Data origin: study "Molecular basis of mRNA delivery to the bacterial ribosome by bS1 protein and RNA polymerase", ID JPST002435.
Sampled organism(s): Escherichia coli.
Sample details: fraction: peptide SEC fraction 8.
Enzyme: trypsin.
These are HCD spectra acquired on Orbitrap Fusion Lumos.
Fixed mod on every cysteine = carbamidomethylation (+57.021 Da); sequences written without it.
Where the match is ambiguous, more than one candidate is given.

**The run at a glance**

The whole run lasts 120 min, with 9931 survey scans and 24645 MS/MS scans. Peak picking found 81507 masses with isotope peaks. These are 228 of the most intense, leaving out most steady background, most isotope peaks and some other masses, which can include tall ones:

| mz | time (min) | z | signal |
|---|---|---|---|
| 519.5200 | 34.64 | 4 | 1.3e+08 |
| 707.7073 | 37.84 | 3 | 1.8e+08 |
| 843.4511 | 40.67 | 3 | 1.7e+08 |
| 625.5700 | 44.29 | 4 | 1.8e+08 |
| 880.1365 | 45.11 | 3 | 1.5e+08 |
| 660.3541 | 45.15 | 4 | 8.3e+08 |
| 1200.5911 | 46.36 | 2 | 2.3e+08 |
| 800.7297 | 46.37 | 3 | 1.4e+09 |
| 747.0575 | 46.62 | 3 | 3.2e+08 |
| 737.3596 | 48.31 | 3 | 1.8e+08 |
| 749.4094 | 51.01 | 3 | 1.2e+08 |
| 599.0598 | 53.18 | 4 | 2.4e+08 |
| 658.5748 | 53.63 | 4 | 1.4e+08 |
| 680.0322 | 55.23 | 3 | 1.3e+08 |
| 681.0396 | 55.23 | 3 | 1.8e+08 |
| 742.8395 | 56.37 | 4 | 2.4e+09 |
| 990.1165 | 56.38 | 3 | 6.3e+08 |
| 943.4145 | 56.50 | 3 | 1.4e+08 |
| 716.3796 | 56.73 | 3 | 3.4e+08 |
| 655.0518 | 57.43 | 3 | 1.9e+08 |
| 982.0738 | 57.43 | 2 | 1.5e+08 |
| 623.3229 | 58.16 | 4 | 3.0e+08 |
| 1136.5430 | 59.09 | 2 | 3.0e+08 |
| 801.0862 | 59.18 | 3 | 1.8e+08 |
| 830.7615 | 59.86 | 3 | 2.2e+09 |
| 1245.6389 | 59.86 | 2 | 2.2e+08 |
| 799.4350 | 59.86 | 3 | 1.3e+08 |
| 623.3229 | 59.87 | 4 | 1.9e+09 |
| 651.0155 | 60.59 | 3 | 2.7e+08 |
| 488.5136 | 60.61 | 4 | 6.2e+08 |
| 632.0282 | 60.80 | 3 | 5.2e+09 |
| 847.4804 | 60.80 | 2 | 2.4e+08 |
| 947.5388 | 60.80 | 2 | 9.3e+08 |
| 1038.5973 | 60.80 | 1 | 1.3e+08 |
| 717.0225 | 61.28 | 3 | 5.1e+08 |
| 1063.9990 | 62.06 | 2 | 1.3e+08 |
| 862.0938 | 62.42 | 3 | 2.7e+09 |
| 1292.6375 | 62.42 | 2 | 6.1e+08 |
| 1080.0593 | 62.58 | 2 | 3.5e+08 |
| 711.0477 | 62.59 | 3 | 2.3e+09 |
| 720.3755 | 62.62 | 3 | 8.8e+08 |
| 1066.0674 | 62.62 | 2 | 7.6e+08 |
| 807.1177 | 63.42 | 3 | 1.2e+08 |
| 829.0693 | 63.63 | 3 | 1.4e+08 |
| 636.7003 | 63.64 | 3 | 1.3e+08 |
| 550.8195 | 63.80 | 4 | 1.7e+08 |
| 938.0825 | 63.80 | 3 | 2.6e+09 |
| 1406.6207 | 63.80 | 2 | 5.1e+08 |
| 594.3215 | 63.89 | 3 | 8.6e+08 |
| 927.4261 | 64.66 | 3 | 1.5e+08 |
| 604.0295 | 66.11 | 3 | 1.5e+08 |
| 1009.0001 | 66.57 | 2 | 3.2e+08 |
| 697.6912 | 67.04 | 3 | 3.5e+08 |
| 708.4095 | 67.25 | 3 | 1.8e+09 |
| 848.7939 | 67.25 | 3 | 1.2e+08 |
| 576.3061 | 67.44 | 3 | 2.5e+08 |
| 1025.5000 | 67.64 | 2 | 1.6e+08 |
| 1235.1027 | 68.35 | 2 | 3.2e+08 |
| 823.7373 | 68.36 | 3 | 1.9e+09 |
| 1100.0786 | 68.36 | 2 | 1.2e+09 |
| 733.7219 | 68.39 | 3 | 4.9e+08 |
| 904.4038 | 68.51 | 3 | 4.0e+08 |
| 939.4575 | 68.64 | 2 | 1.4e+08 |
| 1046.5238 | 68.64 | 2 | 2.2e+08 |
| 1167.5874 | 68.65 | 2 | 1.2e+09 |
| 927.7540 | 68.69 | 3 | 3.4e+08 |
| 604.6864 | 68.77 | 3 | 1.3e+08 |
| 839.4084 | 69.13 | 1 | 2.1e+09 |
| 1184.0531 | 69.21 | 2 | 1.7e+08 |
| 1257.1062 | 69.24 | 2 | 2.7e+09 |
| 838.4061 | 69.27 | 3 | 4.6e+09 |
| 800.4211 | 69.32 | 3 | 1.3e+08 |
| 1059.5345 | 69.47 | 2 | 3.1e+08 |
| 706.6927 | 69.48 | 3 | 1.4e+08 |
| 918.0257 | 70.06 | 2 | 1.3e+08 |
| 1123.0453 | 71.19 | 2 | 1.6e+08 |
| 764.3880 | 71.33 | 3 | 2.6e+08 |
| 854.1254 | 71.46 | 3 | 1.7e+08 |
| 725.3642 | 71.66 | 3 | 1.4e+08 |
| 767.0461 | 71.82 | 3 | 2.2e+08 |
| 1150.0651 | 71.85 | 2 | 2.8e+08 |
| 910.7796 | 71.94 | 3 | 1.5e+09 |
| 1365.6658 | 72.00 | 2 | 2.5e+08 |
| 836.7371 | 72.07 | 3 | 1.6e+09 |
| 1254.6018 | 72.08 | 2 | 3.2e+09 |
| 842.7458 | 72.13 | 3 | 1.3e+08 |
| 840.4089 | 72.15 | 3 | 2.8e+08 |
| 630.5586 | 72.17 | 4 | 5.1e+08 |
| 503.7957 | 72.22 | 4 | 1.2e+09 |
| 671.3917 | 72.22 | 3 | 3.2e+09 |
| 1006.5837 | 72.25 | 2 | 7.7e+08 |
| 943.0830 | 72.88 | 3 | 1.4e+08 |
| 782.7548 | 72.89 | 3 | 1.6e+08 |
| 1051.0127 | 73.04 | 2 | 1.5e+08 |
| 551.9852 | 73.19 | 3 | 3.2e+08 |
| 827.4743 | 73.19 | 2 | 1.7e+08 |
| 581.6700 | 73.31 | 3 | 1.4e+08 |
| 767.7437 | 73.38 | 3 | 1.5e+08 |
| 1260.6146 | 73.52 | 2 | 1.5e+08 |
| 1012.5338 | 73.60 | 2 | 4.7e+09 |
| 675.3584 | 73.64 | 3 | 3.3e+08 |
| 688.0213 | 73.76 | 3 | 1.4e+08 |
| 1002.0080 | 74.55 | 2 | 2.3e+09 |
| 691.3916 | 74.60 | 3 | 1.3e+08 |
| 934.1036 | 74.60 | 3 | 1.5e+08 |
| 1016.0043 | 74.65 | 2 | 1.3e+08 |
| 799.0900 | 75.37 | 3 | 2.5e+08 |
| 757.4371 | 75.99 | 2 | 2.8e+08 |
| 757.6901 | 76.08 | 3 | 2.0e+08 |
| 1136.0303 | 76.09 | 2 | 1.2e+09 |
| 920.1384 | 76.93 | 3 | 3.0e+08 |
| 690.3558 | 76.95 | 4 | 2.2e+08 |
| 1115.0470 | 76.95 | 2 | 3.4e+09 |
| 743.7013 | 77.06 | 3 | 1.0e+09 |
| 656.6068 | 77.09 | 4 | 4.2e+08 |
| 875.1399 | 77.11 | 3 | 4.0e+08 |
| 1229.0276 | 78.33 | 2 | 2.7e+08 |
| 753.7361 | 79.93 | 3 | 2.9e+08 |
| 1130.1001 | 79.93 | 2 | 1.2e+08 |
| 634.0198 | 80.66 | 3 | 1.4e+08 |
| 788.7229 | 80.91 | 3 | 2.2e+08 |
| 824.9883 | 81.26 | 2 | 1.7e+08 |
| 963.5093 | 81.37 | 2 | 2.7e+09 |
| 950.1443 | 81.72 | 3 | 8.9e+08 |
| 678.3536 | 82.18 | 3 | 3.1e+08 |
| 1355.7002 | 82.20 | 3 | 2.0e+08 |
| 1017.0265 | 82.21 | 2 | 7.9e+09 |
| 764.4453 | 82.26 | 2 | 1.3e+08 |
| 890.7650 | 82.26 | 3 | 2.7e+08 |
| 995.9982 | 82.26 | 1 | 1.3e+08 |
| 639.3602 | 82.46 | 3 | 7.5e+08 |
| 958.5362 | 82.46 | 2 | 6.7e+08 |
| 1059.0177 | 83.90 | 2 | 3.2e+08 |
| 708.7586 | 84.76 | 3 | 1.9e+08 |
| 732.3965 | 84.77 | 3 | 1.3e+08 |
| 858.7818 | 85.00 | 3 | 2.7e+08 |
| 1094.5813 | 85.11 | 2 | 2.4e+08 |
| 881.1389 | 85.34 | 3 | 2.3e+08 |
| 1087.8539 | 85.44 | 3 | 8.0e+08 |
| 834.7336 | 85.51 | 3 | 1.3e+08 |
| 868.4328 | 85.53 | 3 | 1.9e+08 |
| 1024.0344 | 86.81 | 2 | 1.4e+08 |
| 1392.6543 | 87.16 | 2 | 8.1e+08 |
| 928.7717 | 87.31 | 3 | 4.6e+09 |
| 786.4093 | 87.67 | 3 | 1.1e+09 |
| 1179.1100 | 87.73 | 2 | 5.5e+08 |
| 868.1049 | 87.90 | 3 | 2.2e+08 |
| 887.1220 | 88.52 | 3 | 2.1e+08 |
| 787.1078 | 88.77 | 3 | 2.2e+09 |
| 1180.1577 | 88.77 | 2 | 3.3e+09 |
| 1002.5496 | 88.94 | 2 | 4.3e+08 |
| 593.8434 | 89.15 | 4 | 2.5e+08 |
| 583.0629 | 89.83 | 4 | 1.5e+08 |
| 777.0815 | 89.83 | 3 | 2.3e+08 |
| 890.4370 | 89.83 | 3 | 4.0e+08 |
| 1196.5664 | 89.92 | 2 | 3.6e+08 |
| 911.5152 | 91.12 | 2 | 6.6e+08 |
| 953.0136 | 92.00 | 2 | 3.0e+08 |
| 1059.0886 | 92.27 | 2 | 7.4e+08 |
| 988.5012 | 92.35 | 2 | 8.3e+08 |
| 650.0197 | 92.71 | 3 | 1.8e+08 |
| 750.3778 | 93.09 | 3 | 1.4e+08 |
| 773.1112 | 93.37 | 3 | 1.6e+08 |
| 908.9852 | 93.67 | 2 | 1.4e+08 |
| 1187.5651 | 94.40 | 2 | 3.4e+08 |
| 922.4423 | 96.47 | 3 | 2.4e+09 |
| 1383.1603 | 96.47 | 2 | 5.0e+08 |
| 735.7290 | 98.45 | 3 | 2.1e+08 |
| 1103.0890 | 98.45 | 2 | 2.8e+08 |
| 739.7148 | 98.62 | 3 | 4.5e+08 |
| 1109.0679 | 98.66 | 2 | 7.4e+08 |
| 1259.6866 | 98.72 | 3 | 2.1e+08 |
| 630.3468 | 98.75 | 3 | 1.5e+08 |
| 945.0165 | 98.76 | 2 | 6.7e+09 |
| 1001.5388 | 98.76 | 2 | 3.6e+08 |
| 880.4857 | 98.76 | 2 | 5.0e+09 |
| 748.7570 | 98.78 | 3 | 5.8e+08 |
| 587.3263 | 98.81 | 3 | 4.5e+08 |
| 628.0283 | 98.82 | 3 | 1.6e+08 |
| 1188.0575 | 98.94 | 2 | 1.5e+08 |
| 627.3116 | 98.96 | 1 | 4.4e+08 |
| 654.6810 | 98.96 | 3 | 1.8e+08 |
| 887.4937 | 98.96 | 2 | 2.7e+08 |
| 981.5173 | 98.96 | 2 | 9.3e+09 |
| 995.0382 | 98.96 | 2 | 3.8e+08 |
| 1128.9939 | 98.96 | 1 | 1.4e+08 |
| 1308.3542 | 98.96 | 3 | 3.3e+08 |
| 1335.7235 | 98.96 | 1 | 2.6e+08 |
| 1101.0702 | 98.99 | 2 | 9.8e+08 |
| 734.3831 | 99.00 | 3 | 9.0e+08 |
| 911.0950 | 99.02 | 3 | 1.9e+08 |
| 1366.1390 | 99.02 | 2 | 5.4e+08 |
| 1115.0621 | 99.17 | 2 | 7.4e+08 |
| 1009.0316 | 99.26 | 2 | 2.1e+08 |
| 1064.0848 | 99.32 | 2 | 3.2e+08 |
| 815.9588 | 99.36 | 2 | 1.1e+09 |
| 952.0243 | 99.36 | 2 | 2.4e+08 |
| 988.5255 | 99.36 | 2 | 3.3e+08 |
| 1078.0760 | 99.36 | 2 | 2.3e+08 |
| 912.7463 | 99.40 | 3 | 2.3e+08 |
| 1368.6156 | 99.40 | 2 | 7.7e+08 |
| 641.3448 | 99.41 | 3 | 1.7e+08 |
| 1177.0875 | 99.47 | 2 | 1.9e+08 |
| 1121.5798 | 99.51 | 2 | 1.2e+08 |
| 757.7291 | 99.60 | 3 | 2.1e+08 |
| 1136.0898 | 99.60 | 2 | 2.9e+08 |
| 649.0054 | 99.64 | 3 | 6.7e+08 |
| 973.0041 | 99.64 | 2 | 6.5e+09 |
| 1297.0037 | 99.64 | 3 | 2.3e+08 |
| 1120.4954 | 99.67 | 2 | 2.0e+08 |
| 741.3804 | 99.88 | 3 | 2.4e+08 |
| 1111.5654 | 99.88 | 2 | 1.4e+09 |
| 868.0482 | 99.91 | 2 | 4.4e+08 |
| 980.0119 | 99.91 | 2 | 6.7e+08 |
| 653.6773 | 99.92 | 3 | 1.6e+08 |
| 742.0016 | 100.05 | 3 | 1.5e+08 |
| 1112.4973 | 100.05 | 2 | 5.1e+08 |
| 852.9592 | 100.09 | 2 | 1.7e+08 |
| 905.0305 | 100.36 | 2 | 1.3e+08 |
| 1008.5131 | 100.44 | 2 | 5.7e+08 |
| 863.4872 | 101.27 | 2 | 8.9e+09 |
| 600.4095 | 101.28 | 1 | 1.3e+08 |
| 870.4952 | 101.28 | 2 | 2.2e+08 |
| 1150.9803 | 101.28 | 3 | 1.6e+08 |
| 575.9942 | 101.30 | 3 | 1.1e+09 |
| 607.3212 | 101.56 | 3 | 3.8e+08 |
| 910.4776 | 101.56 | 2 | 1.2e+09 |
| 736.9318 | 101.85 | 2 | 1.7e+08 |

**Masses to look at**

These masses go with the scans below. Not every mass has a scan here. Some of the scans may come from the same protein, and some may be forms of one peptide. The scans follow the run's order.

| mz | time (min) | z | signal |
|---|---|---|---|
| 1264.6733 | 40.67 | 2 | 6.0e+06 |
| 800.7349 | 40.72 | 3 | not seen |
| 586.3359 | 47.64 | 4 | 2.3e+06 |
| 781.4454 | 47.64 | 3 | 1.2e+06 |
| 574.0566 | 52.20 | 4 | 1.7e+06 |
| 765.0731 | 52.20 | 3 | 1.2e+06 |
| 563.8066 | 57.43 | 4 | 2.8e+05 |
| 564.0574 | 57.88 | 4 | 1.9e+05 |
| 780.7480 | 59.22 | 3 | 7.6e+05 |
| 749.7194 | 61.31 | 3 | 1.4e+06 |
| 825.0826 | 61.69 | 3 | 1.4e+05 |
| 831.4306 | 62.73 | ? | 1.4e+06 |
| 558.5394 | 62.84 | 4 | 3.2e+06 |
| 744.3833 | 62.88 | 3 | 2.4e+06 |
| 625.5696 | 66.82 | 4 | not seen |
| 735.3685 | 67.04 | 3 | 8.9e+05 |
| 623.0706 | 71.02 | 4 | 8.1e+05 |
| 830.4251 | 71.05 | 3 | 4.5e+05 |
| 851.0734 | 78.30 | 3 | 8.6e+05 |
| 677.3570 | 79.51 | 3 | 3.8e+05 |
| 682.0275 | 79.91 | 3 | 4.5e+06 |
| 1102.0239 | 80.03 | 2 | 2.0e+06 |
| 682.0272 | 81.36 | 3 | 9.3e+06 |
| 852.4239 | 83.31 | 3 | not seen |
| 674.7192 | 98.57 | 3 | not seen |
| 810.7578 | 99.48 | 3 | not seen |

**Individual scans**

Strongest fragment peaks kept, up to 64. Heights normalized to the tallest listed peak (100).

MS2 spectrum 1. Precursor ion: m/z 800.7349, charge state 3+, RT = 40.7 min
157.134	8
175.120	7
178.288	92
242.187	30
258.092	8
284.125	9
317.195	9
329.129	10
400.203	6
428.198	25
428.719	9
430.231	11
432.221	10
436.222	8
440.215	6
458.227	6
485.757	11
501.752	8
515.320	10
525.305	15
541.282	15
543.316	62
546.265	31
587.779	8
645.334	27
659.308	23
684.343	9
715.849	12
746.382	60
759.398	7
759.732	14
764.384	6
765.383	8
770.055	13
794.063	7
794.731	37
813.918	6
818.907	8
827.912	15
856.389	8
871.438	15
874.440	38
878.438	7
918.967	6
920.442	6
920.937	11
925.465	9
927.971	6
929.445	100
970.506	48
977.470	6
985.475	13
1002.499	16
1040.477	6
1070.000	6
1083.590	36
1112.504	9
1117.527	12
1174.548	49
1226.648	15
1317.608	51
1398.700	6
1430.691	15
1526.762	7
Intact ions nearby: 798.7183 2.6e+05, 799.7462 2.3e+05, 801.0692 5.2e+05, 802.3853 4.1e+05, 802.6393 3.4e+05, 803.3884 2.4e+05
Candidate: LKDSVPCAVIE[+14.0157]GDQQTVNDAAR
Probability correct: 0.90
From: Hydrogenase maturation factor HypB (hypB, P0AAN3)
What each peak is:
ion	m/z
y1+	175.12
b2+	242.19
int(PC)	258.09
y3+	317.20
int(PCA)	329.13
int(VPCA)	428.20
y8-H2O++	428.72
int(KDSV)	430.23
y4+	432.22
b8++	436.22
b9++	485.76
y9++	501.75
a5+	515.32
b5-H2O+	525.31
int(PCAVI)	541.28
b5+	543.32
y5+	546.27
y11++	587.78
y6+	645.33
y12++	659.31
int(PCAVIE[+14.0157])	684.34
y13++	715.85
y7+	746.38
y14++	765.38
precursor-H2O+++	794.73
b15-H2O++	818.91
b15++	827.91
b8+	871.44
y8+	874.44
b16++	878.44
b17-H2O++	918.97
y17-H2O++	920.44
y17-NH3++	920.94
b17++	927.97
y17++	929.45
b9+	970.51
y9-NH3+	985.48
y9+	1002.50
b10+	1083.59
y10+	1117.53
y11+	1174.55
b11+	1226.65
y12+	1317.61
b13+	1398.70
y13+	1430.69
b14+	1526.76

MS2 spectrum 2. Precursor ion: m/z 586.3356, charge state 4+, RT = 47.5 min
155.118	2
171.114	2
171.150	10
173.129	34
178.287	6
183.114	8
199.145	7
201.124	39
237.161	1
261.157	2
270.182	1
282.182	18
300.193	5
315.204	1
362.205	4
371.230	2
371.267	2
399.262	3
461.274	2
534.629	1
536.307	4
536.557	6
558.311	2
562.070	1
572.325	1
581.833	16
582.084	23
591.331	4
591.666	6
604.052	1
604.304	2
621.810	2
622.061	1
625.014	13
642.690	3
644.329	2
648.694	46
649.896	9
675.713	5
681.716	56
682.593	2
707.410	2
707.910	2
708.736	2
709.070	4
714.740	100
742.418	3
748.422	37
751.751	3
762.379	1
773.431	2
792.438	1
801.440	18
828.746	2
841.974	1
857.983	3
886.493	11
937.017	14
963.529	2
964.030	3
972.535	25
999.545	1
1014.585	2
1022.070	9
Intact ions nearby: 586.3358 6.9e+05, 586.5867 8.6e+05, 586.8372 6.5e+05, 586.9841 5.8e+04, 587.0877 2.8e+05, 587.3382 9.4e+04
Candidate: VTVVATGIGMDKRPEITLVTNK
Probability correct: 0.99
From: Cell division protein FtsZ (ftsZ, P0A9A8)
What each peak is:
ion	m/z
int(VA)	171.11
int(VV-CO)	171.15
a2+	173.13
b2-H2O+	183.11
int(VV)	199.15
b2+	201.12
y2+	261.16
int(VVA)	270.18
b3-H2O+	282.18
b3+	300.19
y3+	362.21
int(TVVA)	371.23
a4+	371.27
b4+	399.26
y4+	461.27
y14+++	534.63
y20++++	536.31
y20++++ isotope	536.56
y15+++	572.33
precursor-H2O++++	581.83
precursor-NH3++++	582.08
y16+++	591.33
y16+++ isotope	591.67
y17+++	625.01
y18+++	648.69
y11++	649.90
y19+++	681.72
y12++	707.41
y12++ isotope	707.91
y20+++	714.74
y21+++	748.42
y14-H2O++	792.44
y14++	801.44
y15++	857.98
y16++	886.49
y17++	937.02
y18-H2O++	963.53
y18-NH3++	964.03
y18++	972.54
y9+	1014.59
y19++	1022.07

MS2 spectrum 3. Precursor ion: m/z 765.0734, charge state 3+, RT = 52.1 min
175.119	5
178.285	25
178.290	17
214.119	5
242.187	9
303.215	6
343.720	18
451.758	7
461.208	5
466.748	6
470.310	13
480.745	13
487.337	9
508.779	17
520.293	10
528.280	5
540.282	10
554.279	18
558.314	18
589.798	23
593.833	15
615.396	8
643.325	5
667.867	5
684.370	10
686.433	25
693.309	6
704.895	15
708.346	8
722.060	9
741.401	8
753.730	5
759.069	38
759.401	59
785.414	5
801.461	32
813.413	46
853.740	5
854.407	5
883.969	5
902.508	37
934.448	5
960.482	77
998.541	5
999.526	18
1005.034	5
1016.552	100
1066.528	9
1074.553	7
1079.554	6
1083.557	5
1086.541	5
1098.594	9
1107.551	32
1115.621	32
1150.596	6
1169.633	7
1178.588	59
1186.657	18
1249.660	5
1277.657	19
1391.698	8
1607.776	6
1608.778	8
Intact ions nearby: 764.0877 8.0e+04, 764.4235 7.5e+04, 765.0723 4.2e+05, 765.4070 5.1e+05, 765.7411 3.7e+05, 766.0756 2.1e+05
Candidate: ERIEGVEFFAVNTDAQALRK
Probability correct: 0.95
From: Cell division protein FtsZ (ftsZ, P0A9A8)
What each peak is:
ion	m/z
int(VN)	214.12
y2+	303.22
y6++	343.72
y8++	451.76
y4-NH3+	470.31
b8++	480.75
y4+	487.34
y9++	508.78
b4+	528.28
b9++	554.28
y10++	558.31
b10++	589.80
y11++	593.83
y5+	615.40
b6+	684.37
y6+	686.43
y19+++	722.06
precursor-H2O+++	759.07
precursor-NH3+++	759.40
a7+	785.41
y7+	801.46
b7+	813.41
y8+	902.51
b8+	960.48
y9-H2O+	998.54
y9-NH3+	999.53
y9+	1016.55
a9+	1079.55
y10-NH3+	1098.59
b9+	1107.55
y10+	1115.62
a10+	1150.60
y11-NH3+	1169.63
b10+	1178.59
y11+	1186.66
a11+	1249.66
b11+	1277.66
b12+	1391.70
b14+	1607.78
b14+ isotope	1608.78

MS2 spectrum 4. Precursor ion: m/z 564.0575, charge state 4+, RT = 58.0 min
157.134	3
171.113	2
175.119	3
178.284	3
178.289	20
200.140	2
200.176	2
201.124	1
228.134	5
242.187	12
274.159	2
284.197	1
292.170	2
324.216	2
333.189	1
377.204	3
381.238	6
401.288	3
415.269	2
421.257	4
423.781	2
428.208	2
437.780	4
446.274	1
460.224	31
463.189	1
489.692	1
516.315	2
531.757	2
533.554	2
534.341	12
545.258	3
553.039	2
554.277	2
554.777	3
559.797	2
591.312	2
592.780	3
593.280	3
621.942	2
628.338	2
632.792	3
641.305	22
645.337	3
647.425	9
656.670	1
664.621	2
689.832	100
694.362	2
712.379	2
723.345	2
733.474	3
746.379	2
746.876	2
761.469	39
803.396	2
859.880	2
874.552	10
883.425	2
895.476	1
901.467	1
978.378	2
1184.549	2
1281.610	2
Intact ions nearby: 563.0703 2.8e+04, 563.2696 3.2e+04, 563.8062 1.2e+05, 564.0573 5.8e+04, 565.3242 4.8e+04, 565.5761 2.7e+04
Candidate: HLGLLLNIPPCENQHDLLR isolated at M+1
Probability correct: 0.99
From: Type I restriction enzyme EcoKI endonuclease subunit (hsdR, P08956)
What each peak is:
ion	m/z
int(LG)	171.11
y1+	175.12
int(LN-CO)	200.14
int(LN)	228.13
int(LGL)	284.20
b6++	324.22
b7++	381.24
y3+	401.29
b4+	421.26
b8++	437.78
y11+++	460.22
y4+	516.32
b5+	534.34
y9++	592.78
y9++ isotope	593.28
y10-NH3++	632.79
y10++	641.31
b6+	647.43
y11++	689.83
a7+	733.47
y12++	746.38
y12++ isotope	746.88
b7+	761.47
y13++	803.40
b8+	874.55
y7+	895.48
y9+	1184.55
y10+	1281.61

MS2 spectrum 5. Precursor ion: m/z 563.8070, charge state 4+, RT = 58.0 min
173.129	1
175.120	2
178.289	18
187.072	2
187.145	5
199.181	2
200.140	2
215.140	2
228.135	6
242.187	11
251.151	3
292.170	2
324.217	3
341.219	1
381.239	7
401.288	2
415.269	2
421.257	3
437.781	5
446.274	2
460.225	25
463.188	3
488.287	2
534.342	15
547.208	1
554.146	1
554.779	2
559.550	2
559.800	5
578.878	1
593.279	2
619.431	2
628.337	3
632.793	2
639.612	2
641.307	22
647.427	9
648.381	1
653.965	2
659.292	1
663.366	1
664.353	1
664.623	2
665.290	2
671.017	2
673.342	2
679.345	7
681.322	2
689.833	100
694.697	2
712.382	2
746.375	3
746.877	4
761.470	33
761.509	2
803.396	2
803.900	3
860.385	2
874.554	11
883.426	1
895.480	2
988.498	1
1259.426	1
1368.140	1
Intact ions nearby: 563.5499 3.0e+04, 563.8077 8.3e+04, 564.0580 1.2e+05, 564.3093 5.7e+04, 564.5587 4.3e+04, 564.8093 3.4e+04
Candidate: HLGLLLNIPPCENQHDLLR
Probability correct: 0.99
From: Type I restriction enzyme EcoKI endonuclease subunit (hsdR, P08956)
What each peak is:
ion	m/z
y1+	175.12
int(LN-CO)	200.14
int(LN)	228.14
b2+	251.15
b6++	324.22
int(LLN)	341.22
b7++	381.24
y3+	401.29
b4+	421.26
b8++	437.78
y11+++	460.23
b5+	534.34
precursor-NH3++++	559.55
a6+	619.43
y10-NH3++	632.79
y10++	641.31
b6+	647.43
y11-NH3++	681.32
y11++	689.83
y12++	746.38
y12++ isotope	746.88
b7+	761.47
y13++	803.40
y13++ isotope	803.90
b8+	874.55
y7+	895.48

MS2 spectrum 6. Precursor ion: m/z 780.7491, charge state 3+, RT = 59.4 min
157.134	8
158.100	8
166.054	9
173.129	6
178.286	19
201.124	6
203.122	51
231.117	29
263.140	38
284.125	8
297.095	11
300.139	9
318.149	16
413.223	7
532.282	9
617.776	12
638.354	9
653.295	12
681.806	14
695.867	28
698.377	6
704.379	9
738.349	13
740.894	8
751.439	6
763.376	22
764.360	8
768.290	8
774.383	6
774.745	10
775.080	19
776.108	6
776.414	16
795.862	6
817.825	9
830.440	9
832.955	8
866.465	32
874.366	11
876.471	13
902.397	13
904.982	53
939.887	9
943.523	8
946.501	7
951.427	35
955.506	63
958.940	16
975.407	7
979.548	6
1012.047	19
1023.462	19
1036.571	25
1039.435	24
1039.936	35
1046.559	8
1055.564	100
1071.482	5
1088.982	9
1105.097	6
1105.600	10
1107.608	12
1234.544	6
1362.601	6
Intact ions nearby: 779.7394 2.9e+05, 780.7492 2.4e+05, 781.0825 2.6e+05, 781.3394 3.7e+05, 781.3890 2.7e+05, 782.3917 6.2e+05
Candidate: MVSLTGSIATGEHIISHTASSIK
Probability correct: 0.99
From: Gamma-aminobutyraldehyde dehydrogenase (patD, P77674)
What each peak is:
ion	m/z
int(SL-CO)	173.13
int(SL)	201.12
a2+	203.12
b2+	231.12
b3-H2O+	300.14
b3+	318.15
b4-H2O+	413.22
b5+	532.28
y14++	740.89
precursor-H2O+++	774.75
precursor-NH3+++	775.08
y15++	776.41
y8+	830.44
y16++	832.96
y17++	876.47
y18++	904.98
y9+	943.52
y19-H2O++	946.50
y19++	955.51
y20++	1012.05
y21-H2O++	1046.56
y21++	1055.56
y22++	1105.10
y22++ isotope	1105.60

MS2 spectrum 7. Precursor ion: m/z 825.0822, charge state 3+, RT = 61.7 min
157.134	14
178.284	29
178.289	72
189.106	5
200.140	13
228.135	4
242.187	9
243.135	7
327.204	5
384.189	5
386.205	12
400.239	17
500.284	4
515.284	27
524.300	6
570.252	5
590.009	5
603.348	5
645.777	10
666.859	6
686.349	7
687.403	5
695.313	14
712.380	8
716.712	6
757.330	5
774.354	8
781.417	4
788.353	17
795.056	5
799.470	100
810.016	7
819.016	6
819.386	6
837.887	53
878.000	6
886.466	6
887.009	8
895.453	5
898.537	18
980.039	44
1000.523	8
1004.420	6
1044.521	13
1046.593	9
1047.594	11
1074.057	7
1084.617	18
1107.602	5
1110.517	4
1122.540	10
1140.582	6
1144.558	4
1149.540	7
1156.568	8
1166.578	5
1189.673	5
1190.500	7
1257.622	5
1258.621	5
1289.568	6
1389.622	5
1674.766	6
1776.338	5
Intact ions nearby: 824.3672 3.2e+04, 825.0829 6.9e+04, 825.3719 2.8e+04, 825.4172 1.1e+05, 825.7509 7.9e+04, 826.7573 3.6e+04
Candidate: GKAEPGDKTMCDVWVPVVESLR
Probability correct: 0.90
From: PEP-dependent dihydroxyacetone kinase, ADP-binding subunit DhaL (dhaL, P76014)
What each peak is:
ion	m/z
b4+	386.21
y7++	400.24
y5+	603.35
b12++	645.78
b13++	695.31
b14++	788.35
y7+	799.47
b15++	837.89
y8+	898.54
y18++	1044.52
y9+	1084.62
y20++	1144.56
b13+	1389.62
b15+	1674.77

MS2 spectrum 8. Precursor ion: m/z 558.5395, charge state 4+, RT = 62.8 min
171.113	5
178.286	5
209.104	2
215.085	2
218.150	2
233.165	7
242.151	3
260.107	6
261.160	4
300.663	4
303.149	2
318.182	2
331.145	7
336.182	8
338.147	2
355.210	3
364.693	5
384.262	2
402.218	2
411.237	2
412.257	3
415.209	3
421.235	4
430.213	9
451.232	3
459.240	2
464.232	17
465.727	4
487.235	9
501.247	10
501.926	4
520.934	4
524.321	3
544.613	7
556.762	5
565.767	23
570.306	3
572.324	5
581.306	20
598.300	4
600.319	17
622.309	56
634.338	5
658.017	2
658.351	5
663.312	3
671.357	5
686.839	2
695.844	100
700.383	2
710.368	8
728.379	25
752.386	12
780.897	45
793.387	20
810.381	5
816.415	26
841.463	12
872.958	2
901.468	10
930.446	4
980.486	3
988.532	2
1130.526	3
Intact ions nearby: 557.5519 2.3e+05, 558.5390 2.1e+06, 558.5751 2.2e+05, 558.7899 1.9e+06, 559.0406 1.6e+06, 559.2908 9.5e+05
Candidate: AGMAVGLAGLFIEAHPDPEHAK
Probability correct: 0.99
From: 2-dehydro-3-deoxyphosphooctonate aldolase (kdsA, Q8XDE7)
What each peak is:
ion	m/z
int(AV)	171.11
int(AH)	209.10
y2+	218.15
int(LF-CO)	233.17
int(GLA)	242.15
b3+	260.11
int(LF)	261.16
a4+	303.15
int(GLF)	318.18
b4+	331.15
int(EAH)	338.15
y3+	355.21
a5+	402.22
y11+++	415.21
b5+	430.21
int(IEAH)	451.23
a6+	459.24
y12+++	464.23
y8++	465.73
b6+	487.24
y9++	501.25
y13+++	501.93
y14+++	520.93
y15+++	544.61
y10-H2O++	556.76
y10++	565.77
a7+	572.32
y5+	581.31
b7+	600.32
y11++	622.31
y18+++	634.34
y19+++	658.02
y19+++ isotope	658.35
b8+	671.36
y12-H2O++	686.84
y12++	695.84
a9+	700.38
b9-H2O+	710.37
b9+	728.38
y13++	752.39
y14++	780.90
y7+	793.39
y15++	816.42
b10+	841.46
y16++	872.96
y17++	901.47
y8+	930.45
b11+	988.53
y10+	1130.53

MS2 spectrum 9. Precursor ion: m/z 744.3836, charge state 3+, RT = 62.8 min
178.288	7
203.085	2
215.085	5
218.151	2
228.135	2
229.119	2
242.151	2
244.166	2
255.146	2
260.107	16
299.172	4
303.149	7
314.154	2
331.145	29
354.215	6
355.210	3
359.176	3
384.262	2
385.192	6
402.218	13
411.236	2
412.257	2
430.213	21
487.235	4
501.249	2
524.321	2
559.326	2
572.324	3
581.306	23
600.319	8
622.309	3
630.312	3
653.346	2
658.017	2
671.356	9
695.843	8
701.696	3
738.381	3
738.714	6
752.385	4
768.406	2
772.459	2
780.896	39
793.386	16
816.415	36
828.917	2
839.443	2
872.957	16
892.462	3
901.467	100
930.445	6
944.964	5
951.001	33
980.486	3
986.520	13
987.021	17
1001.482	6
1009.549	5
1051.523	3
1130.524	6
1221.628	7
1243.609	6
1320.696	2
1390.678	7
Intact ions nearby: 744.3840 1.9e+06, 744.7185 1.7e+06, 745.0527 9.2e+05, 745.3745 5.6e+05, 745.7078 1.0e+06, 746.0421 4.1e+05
The same neutral mass as scan 8, at another charge and at about the same time. The peaks in common include scan 8's y11++, y12++, y13++, y14++, y15++, y16++, y17++ and y19+++.
Candidate: AGMAVGLAGLFIEAHPDPEHAK
Probability correct: 0.99
From: 2-dehydro-3-deoxyphosphooctonate aldolase (kdsA, Q8XDE7)
What each peak is:
ion	m/z
int(MA)	203.09
y2+	218.15
int(AVG)	228.14
int(GLA)	242.15
b3+	260.11
int(GLAG)	299.17
a4+	303.15
b4+	331.15
y3+	355.21
int(GMAV)	359.18
a5+	402.22
b5+	430.21
b6+	487.24
y9++	501.25
a7+	572.32
y5+	581.31
b7+	600.32
y11++	622.31
b8-H2O+	653.35
y19+++	658.02
b8+	671.36
y12++	695.84
y20+++	701.70
precursor-H2O+++	738.38
precursor-NH3+++	738.71
y13++	752.39
b16++	768.41
y14++	780.90
y7+	793.39
y15++	816.42
y16++	872.96
y17-H2O++	892.46
y17++	901.47
y8+	930.45
y18++	951.00
y19++	986.52
y19++ isotope	987.02
y9+	1001.48
y10+	1130.52
y11+	1243.61
y12+	1390.68

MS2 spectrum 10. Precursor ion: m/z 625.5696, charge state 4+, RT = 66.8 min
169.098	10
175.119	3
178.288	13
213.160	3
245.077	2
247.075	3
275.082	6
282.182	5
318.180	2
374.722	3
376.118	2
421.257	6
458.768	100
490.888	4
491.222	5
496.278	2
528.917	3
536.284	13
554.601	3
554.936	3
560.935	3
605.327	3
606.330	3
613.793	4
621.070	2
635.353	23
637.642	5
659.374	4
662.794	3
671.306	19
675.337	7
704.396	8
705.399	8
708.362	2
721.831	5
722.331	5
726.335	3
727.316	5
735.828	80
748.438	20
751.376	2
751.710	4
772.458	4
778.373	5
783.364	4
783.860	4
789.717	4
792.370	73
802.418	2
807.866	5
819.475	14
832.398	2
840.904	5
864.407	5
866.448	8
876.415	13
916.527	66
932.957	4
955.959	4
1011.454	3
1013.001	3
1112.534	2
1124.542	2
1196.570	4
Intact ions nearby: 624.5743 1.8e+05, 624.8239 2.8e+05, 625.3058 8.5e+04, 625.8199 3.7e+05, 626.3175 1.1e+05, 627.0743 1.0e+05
Candidate: NCGKPLHSAFNDEIPAIVDVFR
Probability correct: 0.99
From: Gamma-aminobutyraldehyde dehydrogenase (patD, P77674)
What each peak is:
ion	m/z
int(PA)	169.10
y1+	175.12
int(IV)	213.16
int(DE)	245.08
b2+	275.08
int(IPA)	282.18
y5++	318.18
y6++	374.72
y3+	421.26
y8++	458.77
b13+++	490.89
b13+++ isotope	491.22
int(PAIVD)	496.28
y4+	536.28
b15+++	560.94
b11++	613.79
precursor-H2O++++	621.07
y5+	635.35
b12-NH3++	662.79
b12++	671.31
b13-NH3++	727.32
b13++	735.83
y6+	748.44
b14-H2O++	783.36
b14-NH3++	783.86
b14++	792.37
y7+	819.48
b15++	840.90
b16++	876.42
y8+	916.53
b17++	932.96
b10+	1112.53

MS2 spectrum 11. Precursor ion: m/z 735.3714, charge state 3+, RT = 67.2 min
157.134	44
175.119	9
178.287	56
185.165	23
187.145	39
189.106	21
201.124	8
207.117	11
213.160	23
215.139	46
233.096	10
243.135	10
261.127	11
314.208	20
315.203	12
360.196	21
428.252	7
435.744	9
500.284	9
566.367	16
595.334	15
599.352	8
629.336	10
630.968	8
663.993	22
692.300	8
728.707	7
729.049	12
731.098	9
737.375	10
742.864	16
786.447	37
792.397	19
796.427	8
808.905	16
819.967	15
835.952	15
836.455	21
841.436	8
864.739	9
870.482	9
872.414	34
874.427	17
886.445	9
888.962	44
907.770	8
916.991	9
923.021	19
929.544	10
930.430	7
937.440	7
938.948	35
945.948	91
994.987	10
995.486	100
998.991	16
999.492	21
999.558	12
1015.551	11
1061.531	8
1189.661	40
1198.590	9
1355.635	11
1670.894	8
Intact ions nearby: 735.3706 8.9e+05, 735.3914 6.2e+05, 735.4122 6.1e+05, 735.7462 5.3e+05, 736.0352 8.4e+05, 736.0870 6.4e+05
Candidate: TLVFCVTNAHADMVVEELR
Probability correct: 0.90
From: Type I restriction enzyme EcoKI endonuclease subunit (hsdR, P08956)
What each peak is:
ion	m/z
y1+	175.12
a2+	187.15
b2+	215.14
b3+	314.21
y16+++	630.97
y17+++	663.99
y13++	742.86
y14++	792.40
y15++	872.41
y16-NH3++	937.44
y16++	945.95
y17++	995.49
y9+	1061.53
y10+	1198.59

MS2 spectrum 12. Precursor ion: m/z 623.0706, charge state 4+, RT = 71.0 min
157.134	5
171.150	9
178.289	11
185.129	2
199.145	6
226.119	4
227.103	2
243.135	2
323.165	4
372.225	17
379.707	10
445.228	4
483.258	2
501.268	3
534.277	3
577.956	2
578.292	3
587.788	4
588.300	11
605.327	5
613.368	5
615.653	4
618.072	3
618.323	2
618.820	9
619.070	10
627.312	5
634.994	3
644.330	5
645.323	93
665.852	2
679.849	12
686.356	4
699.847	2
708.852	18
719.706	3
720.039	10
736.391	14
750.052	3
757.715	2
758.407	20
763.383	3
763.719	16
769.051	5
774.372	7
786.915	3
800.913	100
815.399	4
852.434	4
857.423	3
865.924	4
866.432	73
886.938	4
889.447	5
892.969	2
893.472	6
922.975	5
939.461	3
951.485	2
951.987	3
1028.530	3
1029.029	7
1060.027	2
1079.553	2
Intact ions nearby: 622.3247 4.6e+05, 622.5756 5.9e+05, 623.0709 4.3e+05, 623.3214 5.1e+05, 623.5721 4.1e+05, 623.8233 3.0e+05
Candidate: ALPEWHRPEELLEMLGSEPQK
Probability correct: 0.90
From: Type I restriction enzyme EcoKI endonuclease subunit (hsdR, P08956)
What each peak is:
ion	m/z
a2+	157.13
b2+	185.13
int(PQ)	226.12
int(PE)	227.10
int(EL)	243.14
y6++	323.17
y3+	372.23
y7++	379.71
y8++	445.23
y4-H2O+	483.26
y4+	501.27
b13+++	534.28
b14+++	577.96
b14+++ isotope	578.29
y5+	588.30
b15+++	615.65
precursor-NH3++++	618.82
precursor-NH3++++ isotope	619.07
y6-H2O+	627.31
y6+	645.32
b11++	679.85
b12++	736.39
y7+	758.41
y19+++	769.05
b13++	800.91
b14-H2O++	857.42
b14++	866.43
y8+	889.45
b15++	922.98
b16++	951.49
b16++ isotope	951.99

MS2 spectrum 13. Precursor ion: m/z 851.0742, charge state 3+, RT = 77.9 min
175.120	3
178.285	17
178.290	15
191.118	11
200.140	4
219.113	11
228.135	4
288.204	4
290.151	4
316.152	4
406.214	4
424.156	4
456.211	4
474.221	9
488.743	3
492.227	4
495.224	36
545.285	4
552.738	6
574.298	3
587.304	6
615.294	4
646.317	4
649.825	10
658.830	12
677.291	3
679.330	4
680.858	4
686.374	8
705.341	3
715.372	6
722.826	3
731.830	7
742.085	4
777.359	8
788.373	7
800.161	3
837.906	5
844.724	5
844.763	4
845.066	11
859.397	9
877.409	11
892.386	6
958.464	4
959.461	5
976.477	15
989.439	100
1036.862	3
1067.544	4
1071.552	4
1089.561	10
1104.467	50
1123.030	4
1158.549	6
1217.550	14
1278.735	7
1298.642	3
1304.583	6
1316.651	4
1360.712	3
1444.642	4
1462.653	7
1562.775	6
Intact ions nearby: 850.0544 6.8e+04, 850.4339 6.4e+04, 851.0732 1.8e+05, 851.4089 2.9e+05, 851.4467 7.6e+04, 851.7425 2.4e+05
Candidate: AFASDNATVVIGTSLDPDMNDELR
Probability correct: 0.99
From: Cell division protein FtsZ (ftsZ, P0A9A8)
What each peak is:
ion	m/z
y1+	175.12
a2+	191.12
b2+	219.11
y2+	288.20
b3+	290.15
int(SLD)	316.15
y8++	495.22
y9++	552.74
y5+	646.32
b7+	677.29
y13-H2O++	722.83
y13++	731.83
y6+	777.36
y14++	788.37
y15++	837.91
precursor-H2O+++	845.07
b9-H2O+	859.40
b9+	877.41
y7+	892.39
b10-H2O+	958.46
b10-H2O+ isotope	959.46
b10+	976.48
y8+	989.44
b11-H2O+	1071.55
b11+	1089.56
y9+	1104.47
y21-NH3++	1123.03
y22-NH3++	1158.55
y10+	1217.55
y11+	1304.58
b14-H2O+	1316.65
y13-H2O+	1444.64
y13+	1462.65
b16+	1562.78

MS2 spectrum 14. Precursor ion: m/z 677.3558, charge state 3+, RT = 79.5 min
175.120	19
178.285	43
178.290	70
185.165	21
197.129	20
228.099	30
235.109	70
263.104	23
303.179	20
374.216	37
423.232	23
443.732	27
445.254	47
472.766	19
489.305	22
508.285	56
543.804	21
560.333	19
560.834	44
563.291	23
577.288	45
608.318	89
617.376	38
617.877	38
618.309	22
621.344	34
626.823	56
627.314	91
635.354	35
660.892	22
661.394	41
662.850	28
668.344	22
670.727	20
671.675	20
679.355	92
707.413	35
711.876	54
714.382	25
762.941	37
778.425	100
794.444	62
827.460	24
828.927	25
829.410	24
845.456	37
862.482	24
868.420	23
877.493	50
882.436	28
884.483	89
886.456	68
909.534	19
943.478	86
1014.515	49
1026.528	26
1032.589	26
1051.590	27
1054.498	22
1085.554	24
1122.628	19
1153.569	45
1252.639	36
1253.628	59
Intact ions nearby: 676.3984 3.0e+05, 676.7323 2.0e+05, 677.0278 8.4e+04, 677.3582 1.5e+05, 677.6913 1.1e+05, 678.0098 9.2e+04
Candidate: DFNEALVHQVVVAYAAGAR
Probability correct: 0.99
From: Large ribosomal subunit protein uL4 (rplD, P60725)
What each peak is:
ion	m/z
y1+	175.12
a2+	235.11
b2+	263.10
y3+	303.18
y4+	374.22
y5+	445.25
b10++	577.29
y6+	608.32
b11-NH3++	618.31
y12++	621.34
b11++	626.82
precursor-NH3+++	671.68
y7+	679.36
b13++	711.88
y15++	762.94
y8+	778.43
y16++	827.46
b15++	828.93
y9+	877.49
y17++	884.48
b9+	1054.50
b10+	1153.57
b11+	1252.64

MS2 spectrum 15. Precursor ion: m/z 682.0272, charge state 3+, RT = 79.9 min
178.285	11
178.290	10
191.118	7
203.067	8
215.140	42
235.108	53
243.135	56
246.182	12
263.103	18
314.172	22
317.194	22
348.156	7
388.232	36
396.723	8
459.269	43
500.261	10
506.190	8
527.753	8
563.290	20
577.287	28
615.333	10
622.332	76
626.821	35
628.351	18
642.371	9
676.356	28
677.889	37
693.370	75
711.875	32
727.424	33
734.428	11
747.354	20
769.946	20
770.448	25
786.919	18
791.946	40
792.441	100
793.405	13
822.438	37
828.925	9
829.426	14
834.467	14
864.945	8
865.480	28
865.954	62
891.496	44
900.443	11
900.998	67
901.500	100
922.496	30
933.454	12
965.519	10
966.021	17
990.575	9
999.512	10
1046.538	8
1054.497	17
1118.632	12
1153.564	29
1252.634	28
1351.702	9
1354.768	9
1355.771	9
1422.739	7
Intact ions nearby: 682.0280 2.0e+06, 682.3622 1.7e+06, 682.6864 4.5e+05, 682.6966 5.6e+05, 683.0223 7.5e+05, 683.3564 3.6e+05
Compared with scan 14, the neutral mass is about 14.01 Da heavier. Recurring here: that scan's b2+, b9+, b10+, b10++, b11+, b11++, b13++ and b15++. Moved by the same mass: that scan's y3+ to 317.19, y4+ to 388.23, y5+ to 459.27, y6+ to 622.33, y7+ to 693.37.
Candidate: DFNEALVHQVVVAYAAGAR[+14.0157]
Probability correct: 0.85
From: Large ribosomal subunit protein uL4 (rplD, P60725)
What each peak is:
ion	m/z
a2+	235.11
b2+	263.10
int(EAL)	314.17
y3+	317.19
y4+	388.23
y8++	396.72
y5+	459.27
b4+	506.19
b9++	527.75
b10++	577.29
y6+	622.33
b11++	626.82
y12++	628.35
b12++	676.36
y13++	677.89
y7+	693.37
b13++	711.88
y14++	734.43
y15++	769.95
y15++ isotope	770.45
y8+	792.44
b14++	793.41
b15++	828.93
b15++ isotope	829.43
y16++	834.47
y10+	990.58
b9+	1054.50
y11+	1118.63
b10+	1153.56
b11+	1252.63
b12+	1351.70
y13+	1354.77
y13+ isotope	1355.77
b13+	1422.74

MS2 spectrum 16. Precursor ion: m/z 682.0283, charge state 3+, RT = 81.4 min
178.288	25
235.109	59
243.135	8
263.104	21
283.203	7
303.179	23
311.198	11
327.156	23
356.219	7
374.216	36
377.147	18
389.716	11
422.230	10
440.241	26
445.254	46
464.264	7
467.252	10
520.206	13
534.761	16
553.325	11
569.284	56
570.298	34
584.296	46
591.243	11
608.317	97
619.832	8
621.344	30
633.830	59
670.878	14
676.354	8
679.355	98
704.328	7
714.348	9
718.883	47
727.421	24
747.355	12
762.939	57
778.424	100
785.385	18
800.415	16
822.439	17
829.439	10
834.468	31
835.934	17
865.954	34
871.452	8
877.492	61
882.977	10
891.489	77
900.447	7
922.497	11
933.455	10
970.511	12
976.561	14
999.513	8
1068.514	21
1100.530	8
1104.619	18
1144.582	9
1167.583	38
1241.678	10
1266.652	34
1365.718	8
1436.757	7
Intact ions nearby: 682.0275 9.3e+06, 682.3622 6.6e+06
Relative to scan 14, the neutral mass is about 14.02 Da heavier. Shared peaks include that scan's y4+, y5+, y6+, y7+, y8+, y9+, y12++ and y15++. Shifted by that mass, divided by the ion's charge: scan 14's b9+ to 1068.51, b10+ to 1167.58, b10++ to 584.30, b11+ to 1266.65, b11++ to 633.83.
Candidate: DFNE[+14.0157]ALVHQVVVAYAAGAR
Probability correct: 0.90
From: Large ribosomal subunit protein uL4 (rplD, P60725)
What each peak is:
ion	m/z
a2+	235.11
b2+	263.10
y3+	303.18
y4+	374.22
b3+	377.15
y8++	389.72
y5+	445.25
int(VHQV)	464.26
b4+	520.21
b9++	534.76
b10++	584.30
b5+	591.24
y6+	608.32
y12++	621.34
b11++	633.83
y13++	670.88
precursor-NH3+++	676.35
y7+	679.36
b6+	704.33
b13++	718.88
y14++	727.42
y15++	762.94
y8+	778.42
b7-H2O+	785.39
b14++	800.42
y16++	834.47
b15++	835.93
b16++	871.45
y9+	877.49
y17-NH3++	882.98
y17++	891.49
y10+	976.56
b9+	1068.51
y11+	1104.62
b10+	1167.58
y12+	1241.68
b11+	1266.65
b12+	1365.72
b13+	1436.76

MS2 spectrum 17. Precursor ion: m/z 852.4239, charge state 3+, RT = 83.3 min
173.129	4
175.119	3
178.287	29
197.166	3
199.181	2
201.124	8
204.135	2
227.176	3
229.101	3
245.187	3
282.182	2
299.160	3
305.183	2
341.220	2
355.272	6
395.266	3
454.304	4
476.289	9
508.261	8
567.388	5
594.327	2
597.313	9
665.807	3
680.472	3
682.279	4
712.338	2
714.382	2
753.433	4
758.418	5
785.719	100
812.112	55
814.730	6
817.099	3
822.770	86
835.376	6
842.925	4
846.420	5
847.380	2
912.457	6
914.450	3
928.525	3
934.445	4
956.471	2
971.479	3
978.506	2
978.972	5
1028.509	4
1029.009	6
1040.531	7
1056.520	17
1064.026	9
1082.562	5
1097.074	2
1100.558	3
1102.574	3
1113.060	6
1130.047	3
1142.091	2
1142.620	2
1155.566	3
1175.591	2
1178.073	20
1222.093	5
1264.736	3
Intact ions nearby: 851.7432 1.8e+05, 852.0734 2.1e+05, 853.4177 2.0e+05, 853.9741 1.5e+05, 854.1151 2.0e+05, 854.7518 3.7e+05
Candidate: ISPMAVEEVIEM[+15.9949]QGLSLDPTSHR
Probability correct: 0.99
From: Phosphate regulon transcriptional regulatory protein PhoB (phoB, P0AFJ6)
What each peak is:
ion	m/z
a2+	173.13
y1+	175.12
b2+	201.12
y5++	299.16
y5+	597.31
y6+	712.34
y21+++	785.72
y22+++	814.73
precursor-H2O+++	846.42
y8+	912.46
y16++	914.45
b9+	956.47
y17++	978.97
y18++	1028.51
y18++ isotope	1029.01
y19++	1064.03
y10+	1082.56
y21++	1178.07

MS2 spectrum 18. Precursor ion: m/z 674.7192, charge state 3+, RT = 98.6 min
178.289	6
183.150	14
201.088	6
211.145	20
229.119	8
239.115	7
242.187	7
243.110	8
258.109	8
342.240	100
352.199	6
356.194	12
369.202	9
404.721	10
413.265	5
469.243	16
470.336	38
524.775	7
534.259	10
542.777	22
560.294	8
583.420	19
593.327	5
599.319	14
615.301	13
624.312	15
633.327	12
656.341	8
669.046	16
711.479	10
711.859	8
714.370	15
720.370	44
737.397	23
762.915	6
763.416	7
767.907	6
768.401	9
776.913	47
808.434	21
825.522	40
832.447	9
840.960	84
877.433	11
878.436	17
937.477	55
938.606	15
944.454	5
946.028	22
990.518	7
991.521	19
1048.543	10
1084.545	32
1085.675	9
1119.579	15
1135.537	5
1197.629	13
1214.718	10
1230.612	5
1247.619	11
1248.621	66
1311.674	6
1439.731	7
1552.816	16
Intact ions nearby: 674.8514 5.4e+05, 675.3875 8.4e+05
Candidate: THLASNLAEFLNQLKPLL
Probability correct: 0.99
From: Protein Syd (syd, P0A8U0)
What each peak is:
ion	m/z
int(PL-CO)	183.15
int(AE)	201.09
int(PL)	211.15
b2+	239.12
int(LK)	242.19
int(NQ)	243.11
y3+	342.24
b3+	352.20
int(LNQ)	356.19
b7++	369.20
b8++	404.72
y7++	413.27
b9++	469.24
y4+	470.34
b10-NH3++	534.26
b10++	542.78
y5+	583.42
b11++	599.32
b6+	624.31
b12++	656.34
precursor-NH3+++	669.05
y6+	711.48
b13-NH3++	711.86
b13++	720.37
b7+	737.40
b14-H2O++	767.91
b14-NH3++	768.40
b14++	776.91
b8+	808.43
y7+	825.52
b15-NH3++	832.45
b15++	840.96
b9+	937.48
y8+	938.61
b17++	946.03
b10+	1084.55
y9+	1085.68
b11+	1197.63
y10+	1214.72
b12+	1311.67
b13+	1439.73
b14+	1552.82

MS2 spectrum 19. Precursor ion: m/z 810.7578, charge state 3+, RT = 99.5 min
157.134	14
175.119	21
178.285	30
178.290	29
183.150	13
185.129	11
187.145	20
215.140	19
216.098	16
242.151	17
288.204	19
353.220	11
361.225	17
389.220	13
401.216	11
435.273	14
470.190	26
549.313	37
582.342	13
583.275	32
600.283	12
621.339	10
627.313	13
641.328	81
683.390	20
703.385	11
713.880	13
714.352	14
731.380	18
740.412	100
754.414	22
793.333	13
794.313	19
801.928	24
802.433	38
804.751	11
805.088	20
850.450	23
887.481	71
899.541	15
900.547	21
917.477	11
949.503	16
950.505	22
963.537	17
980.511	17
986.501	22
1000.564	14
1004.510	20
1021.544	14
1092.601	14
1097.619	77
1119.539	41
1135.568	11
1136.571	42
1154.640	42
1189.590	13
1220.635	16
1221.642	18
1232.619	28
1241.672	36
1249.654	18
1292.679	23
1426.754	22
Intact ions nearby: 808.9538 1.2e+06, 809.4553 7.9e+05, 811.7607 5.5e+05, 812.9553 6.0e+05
Candidate: NTGMTLLSSVGGASGPLFGTFFIR
Probability correct: 0.99
From: PEP-dependent dihydroxyacetone kinase, ADP-binding subunit DhaL (dhaL, P76014)
What each peak is:
ion	m/z
y1+	175.12
int(TL-CO)	187.15
int(TL)	215.14
b2+	216.10
y2+	288.20
y3+	435.27
y9++	549.31
y4+	582.34
b6-H2O+	600.28
y11++	621.34
y5+	683.39
a7+	703.39
y14++	713.88
b7-NH3+	714.35
b7+	731.38
y6+	740.41
y15-H2O++	754.41
precursor-H2O+++	804.75
precursor-NH3+++	805.09
y17++	850.45
y7+	887.48
y19++	963.54
b10-H2O+	986.50
y8+	1000.56
b10+	1004.51
y9+	1097.62
y10+	1154.64
b13+	1189.59
y11+	1241.67
y14+	1426.75

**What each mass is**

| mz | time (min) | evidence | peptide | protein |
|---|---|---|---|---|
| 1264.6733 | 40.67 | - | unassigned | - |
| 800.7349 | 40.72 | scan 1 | LKDSVPCAVIE[+14.0157]GDQQTVNDAAR | hypB |
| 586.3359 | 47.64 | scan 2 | VTVVATGIGMDKRPEITLVTNK | ftsZ |
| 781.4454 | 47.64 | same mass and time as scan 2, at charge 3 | VTVVATGIGMDKRPEITLVTNK | ftsZ |
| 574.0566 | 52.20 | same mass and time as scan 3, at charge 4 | ERIEGVEFFAVNTDAQALRK | ftsZ |
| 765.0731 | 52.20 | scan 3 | ERIEGVEFFAVNTDAQALRK | ftsZ |
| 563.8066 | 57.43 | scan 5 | HLGLLLNIPPCENQHDLLR | hsdR |
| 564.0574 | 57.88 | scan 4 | HLGLLLNIPPCENQHDLLR isolated at M+1 | hsdR |
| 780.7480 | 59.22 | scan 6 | MVSLTGSIATGEHIISHTASSIK | patD |
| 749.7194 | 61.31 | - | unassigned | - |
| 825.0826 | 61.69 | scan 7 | GKAEPGDKTMCDVWVPVVESLR | dhaL |
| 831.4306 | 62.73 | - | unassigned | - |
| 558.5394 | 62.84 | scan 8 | AGMAVGLAGLFIEAHPDPEHAK | kdsA |
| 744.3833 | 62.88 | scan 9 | AGMAVGLAGLFIEAHPDPEHAK | kdsA |
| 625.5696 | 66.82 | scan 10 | NCGKPLHSAFNDEIPAIVDVFR | patD |
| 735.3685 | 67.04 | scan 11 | TLVFCVTNAHADMVVEELR | hsdR |
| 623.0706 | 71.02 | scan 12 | ALPEWHRPEELLEMLGSEPQK | hsdR |
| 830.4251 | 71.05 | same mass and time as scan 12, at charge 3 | ALPEWHRPEELLEMLGSEPQK | hsdR |
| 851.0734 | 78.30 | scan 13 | AFASDNATVVIGTSLDPDMNDELR | ftsZ |
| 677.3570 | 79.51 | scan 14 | DFNEALVHQVVVAYAAGAR | rplD |
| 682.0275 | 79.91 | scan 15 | DFNEALVHQVVVAYAAGAR[+14.0157] | rplD |
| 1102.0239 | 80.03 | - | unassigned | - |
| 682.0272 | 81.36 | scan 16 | DFNE[+14.0157]ALVHQVVVAYAAGAR | rplD |
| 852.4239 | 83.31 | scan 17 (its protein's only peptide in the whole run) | ISPMAVEEVIEM[+15.9949]QGLSLDPTSHR | phoB (rests on one peptide) |
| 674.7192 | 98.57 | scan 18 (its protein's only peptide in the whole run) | THLASNLAEFLNQLKPLL | syd (rests on one peptide) |
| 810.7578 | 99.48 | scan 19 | NTGMTLLSSVGGASGPLFGTFFIR | dhaL |

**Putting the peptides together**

- Scans 2, 3 and 13: 3 peptides of Cell division protein FtsZ (ftsZ, P0A9A8). These scans cover residues 32-51 and 284-329 of its 383 residues.
- Scans 4, 5, 11 and 12: 3 peptides of Type I restriction enzyme EcoKI endonuclease subunit (hsdR, P08956). These scans cover residues 49-67, 409-429 and 727-745 of its 1170 residues.
- Scans 6 and 10: 2 peptides of Gamma-aminobutyraldehyde dehydrogenase (patD, P77674). These scans cover residues 88-109 and 219-241 of its 474 residues.
- Scans 7 and 19: 2 peptides of PEP-dependent dihydroxyacetone kinase, ADP-binding subunit DhaL (dhaL, P76014). These scans cover residues 67-90 and 121-142 of its 210 residues.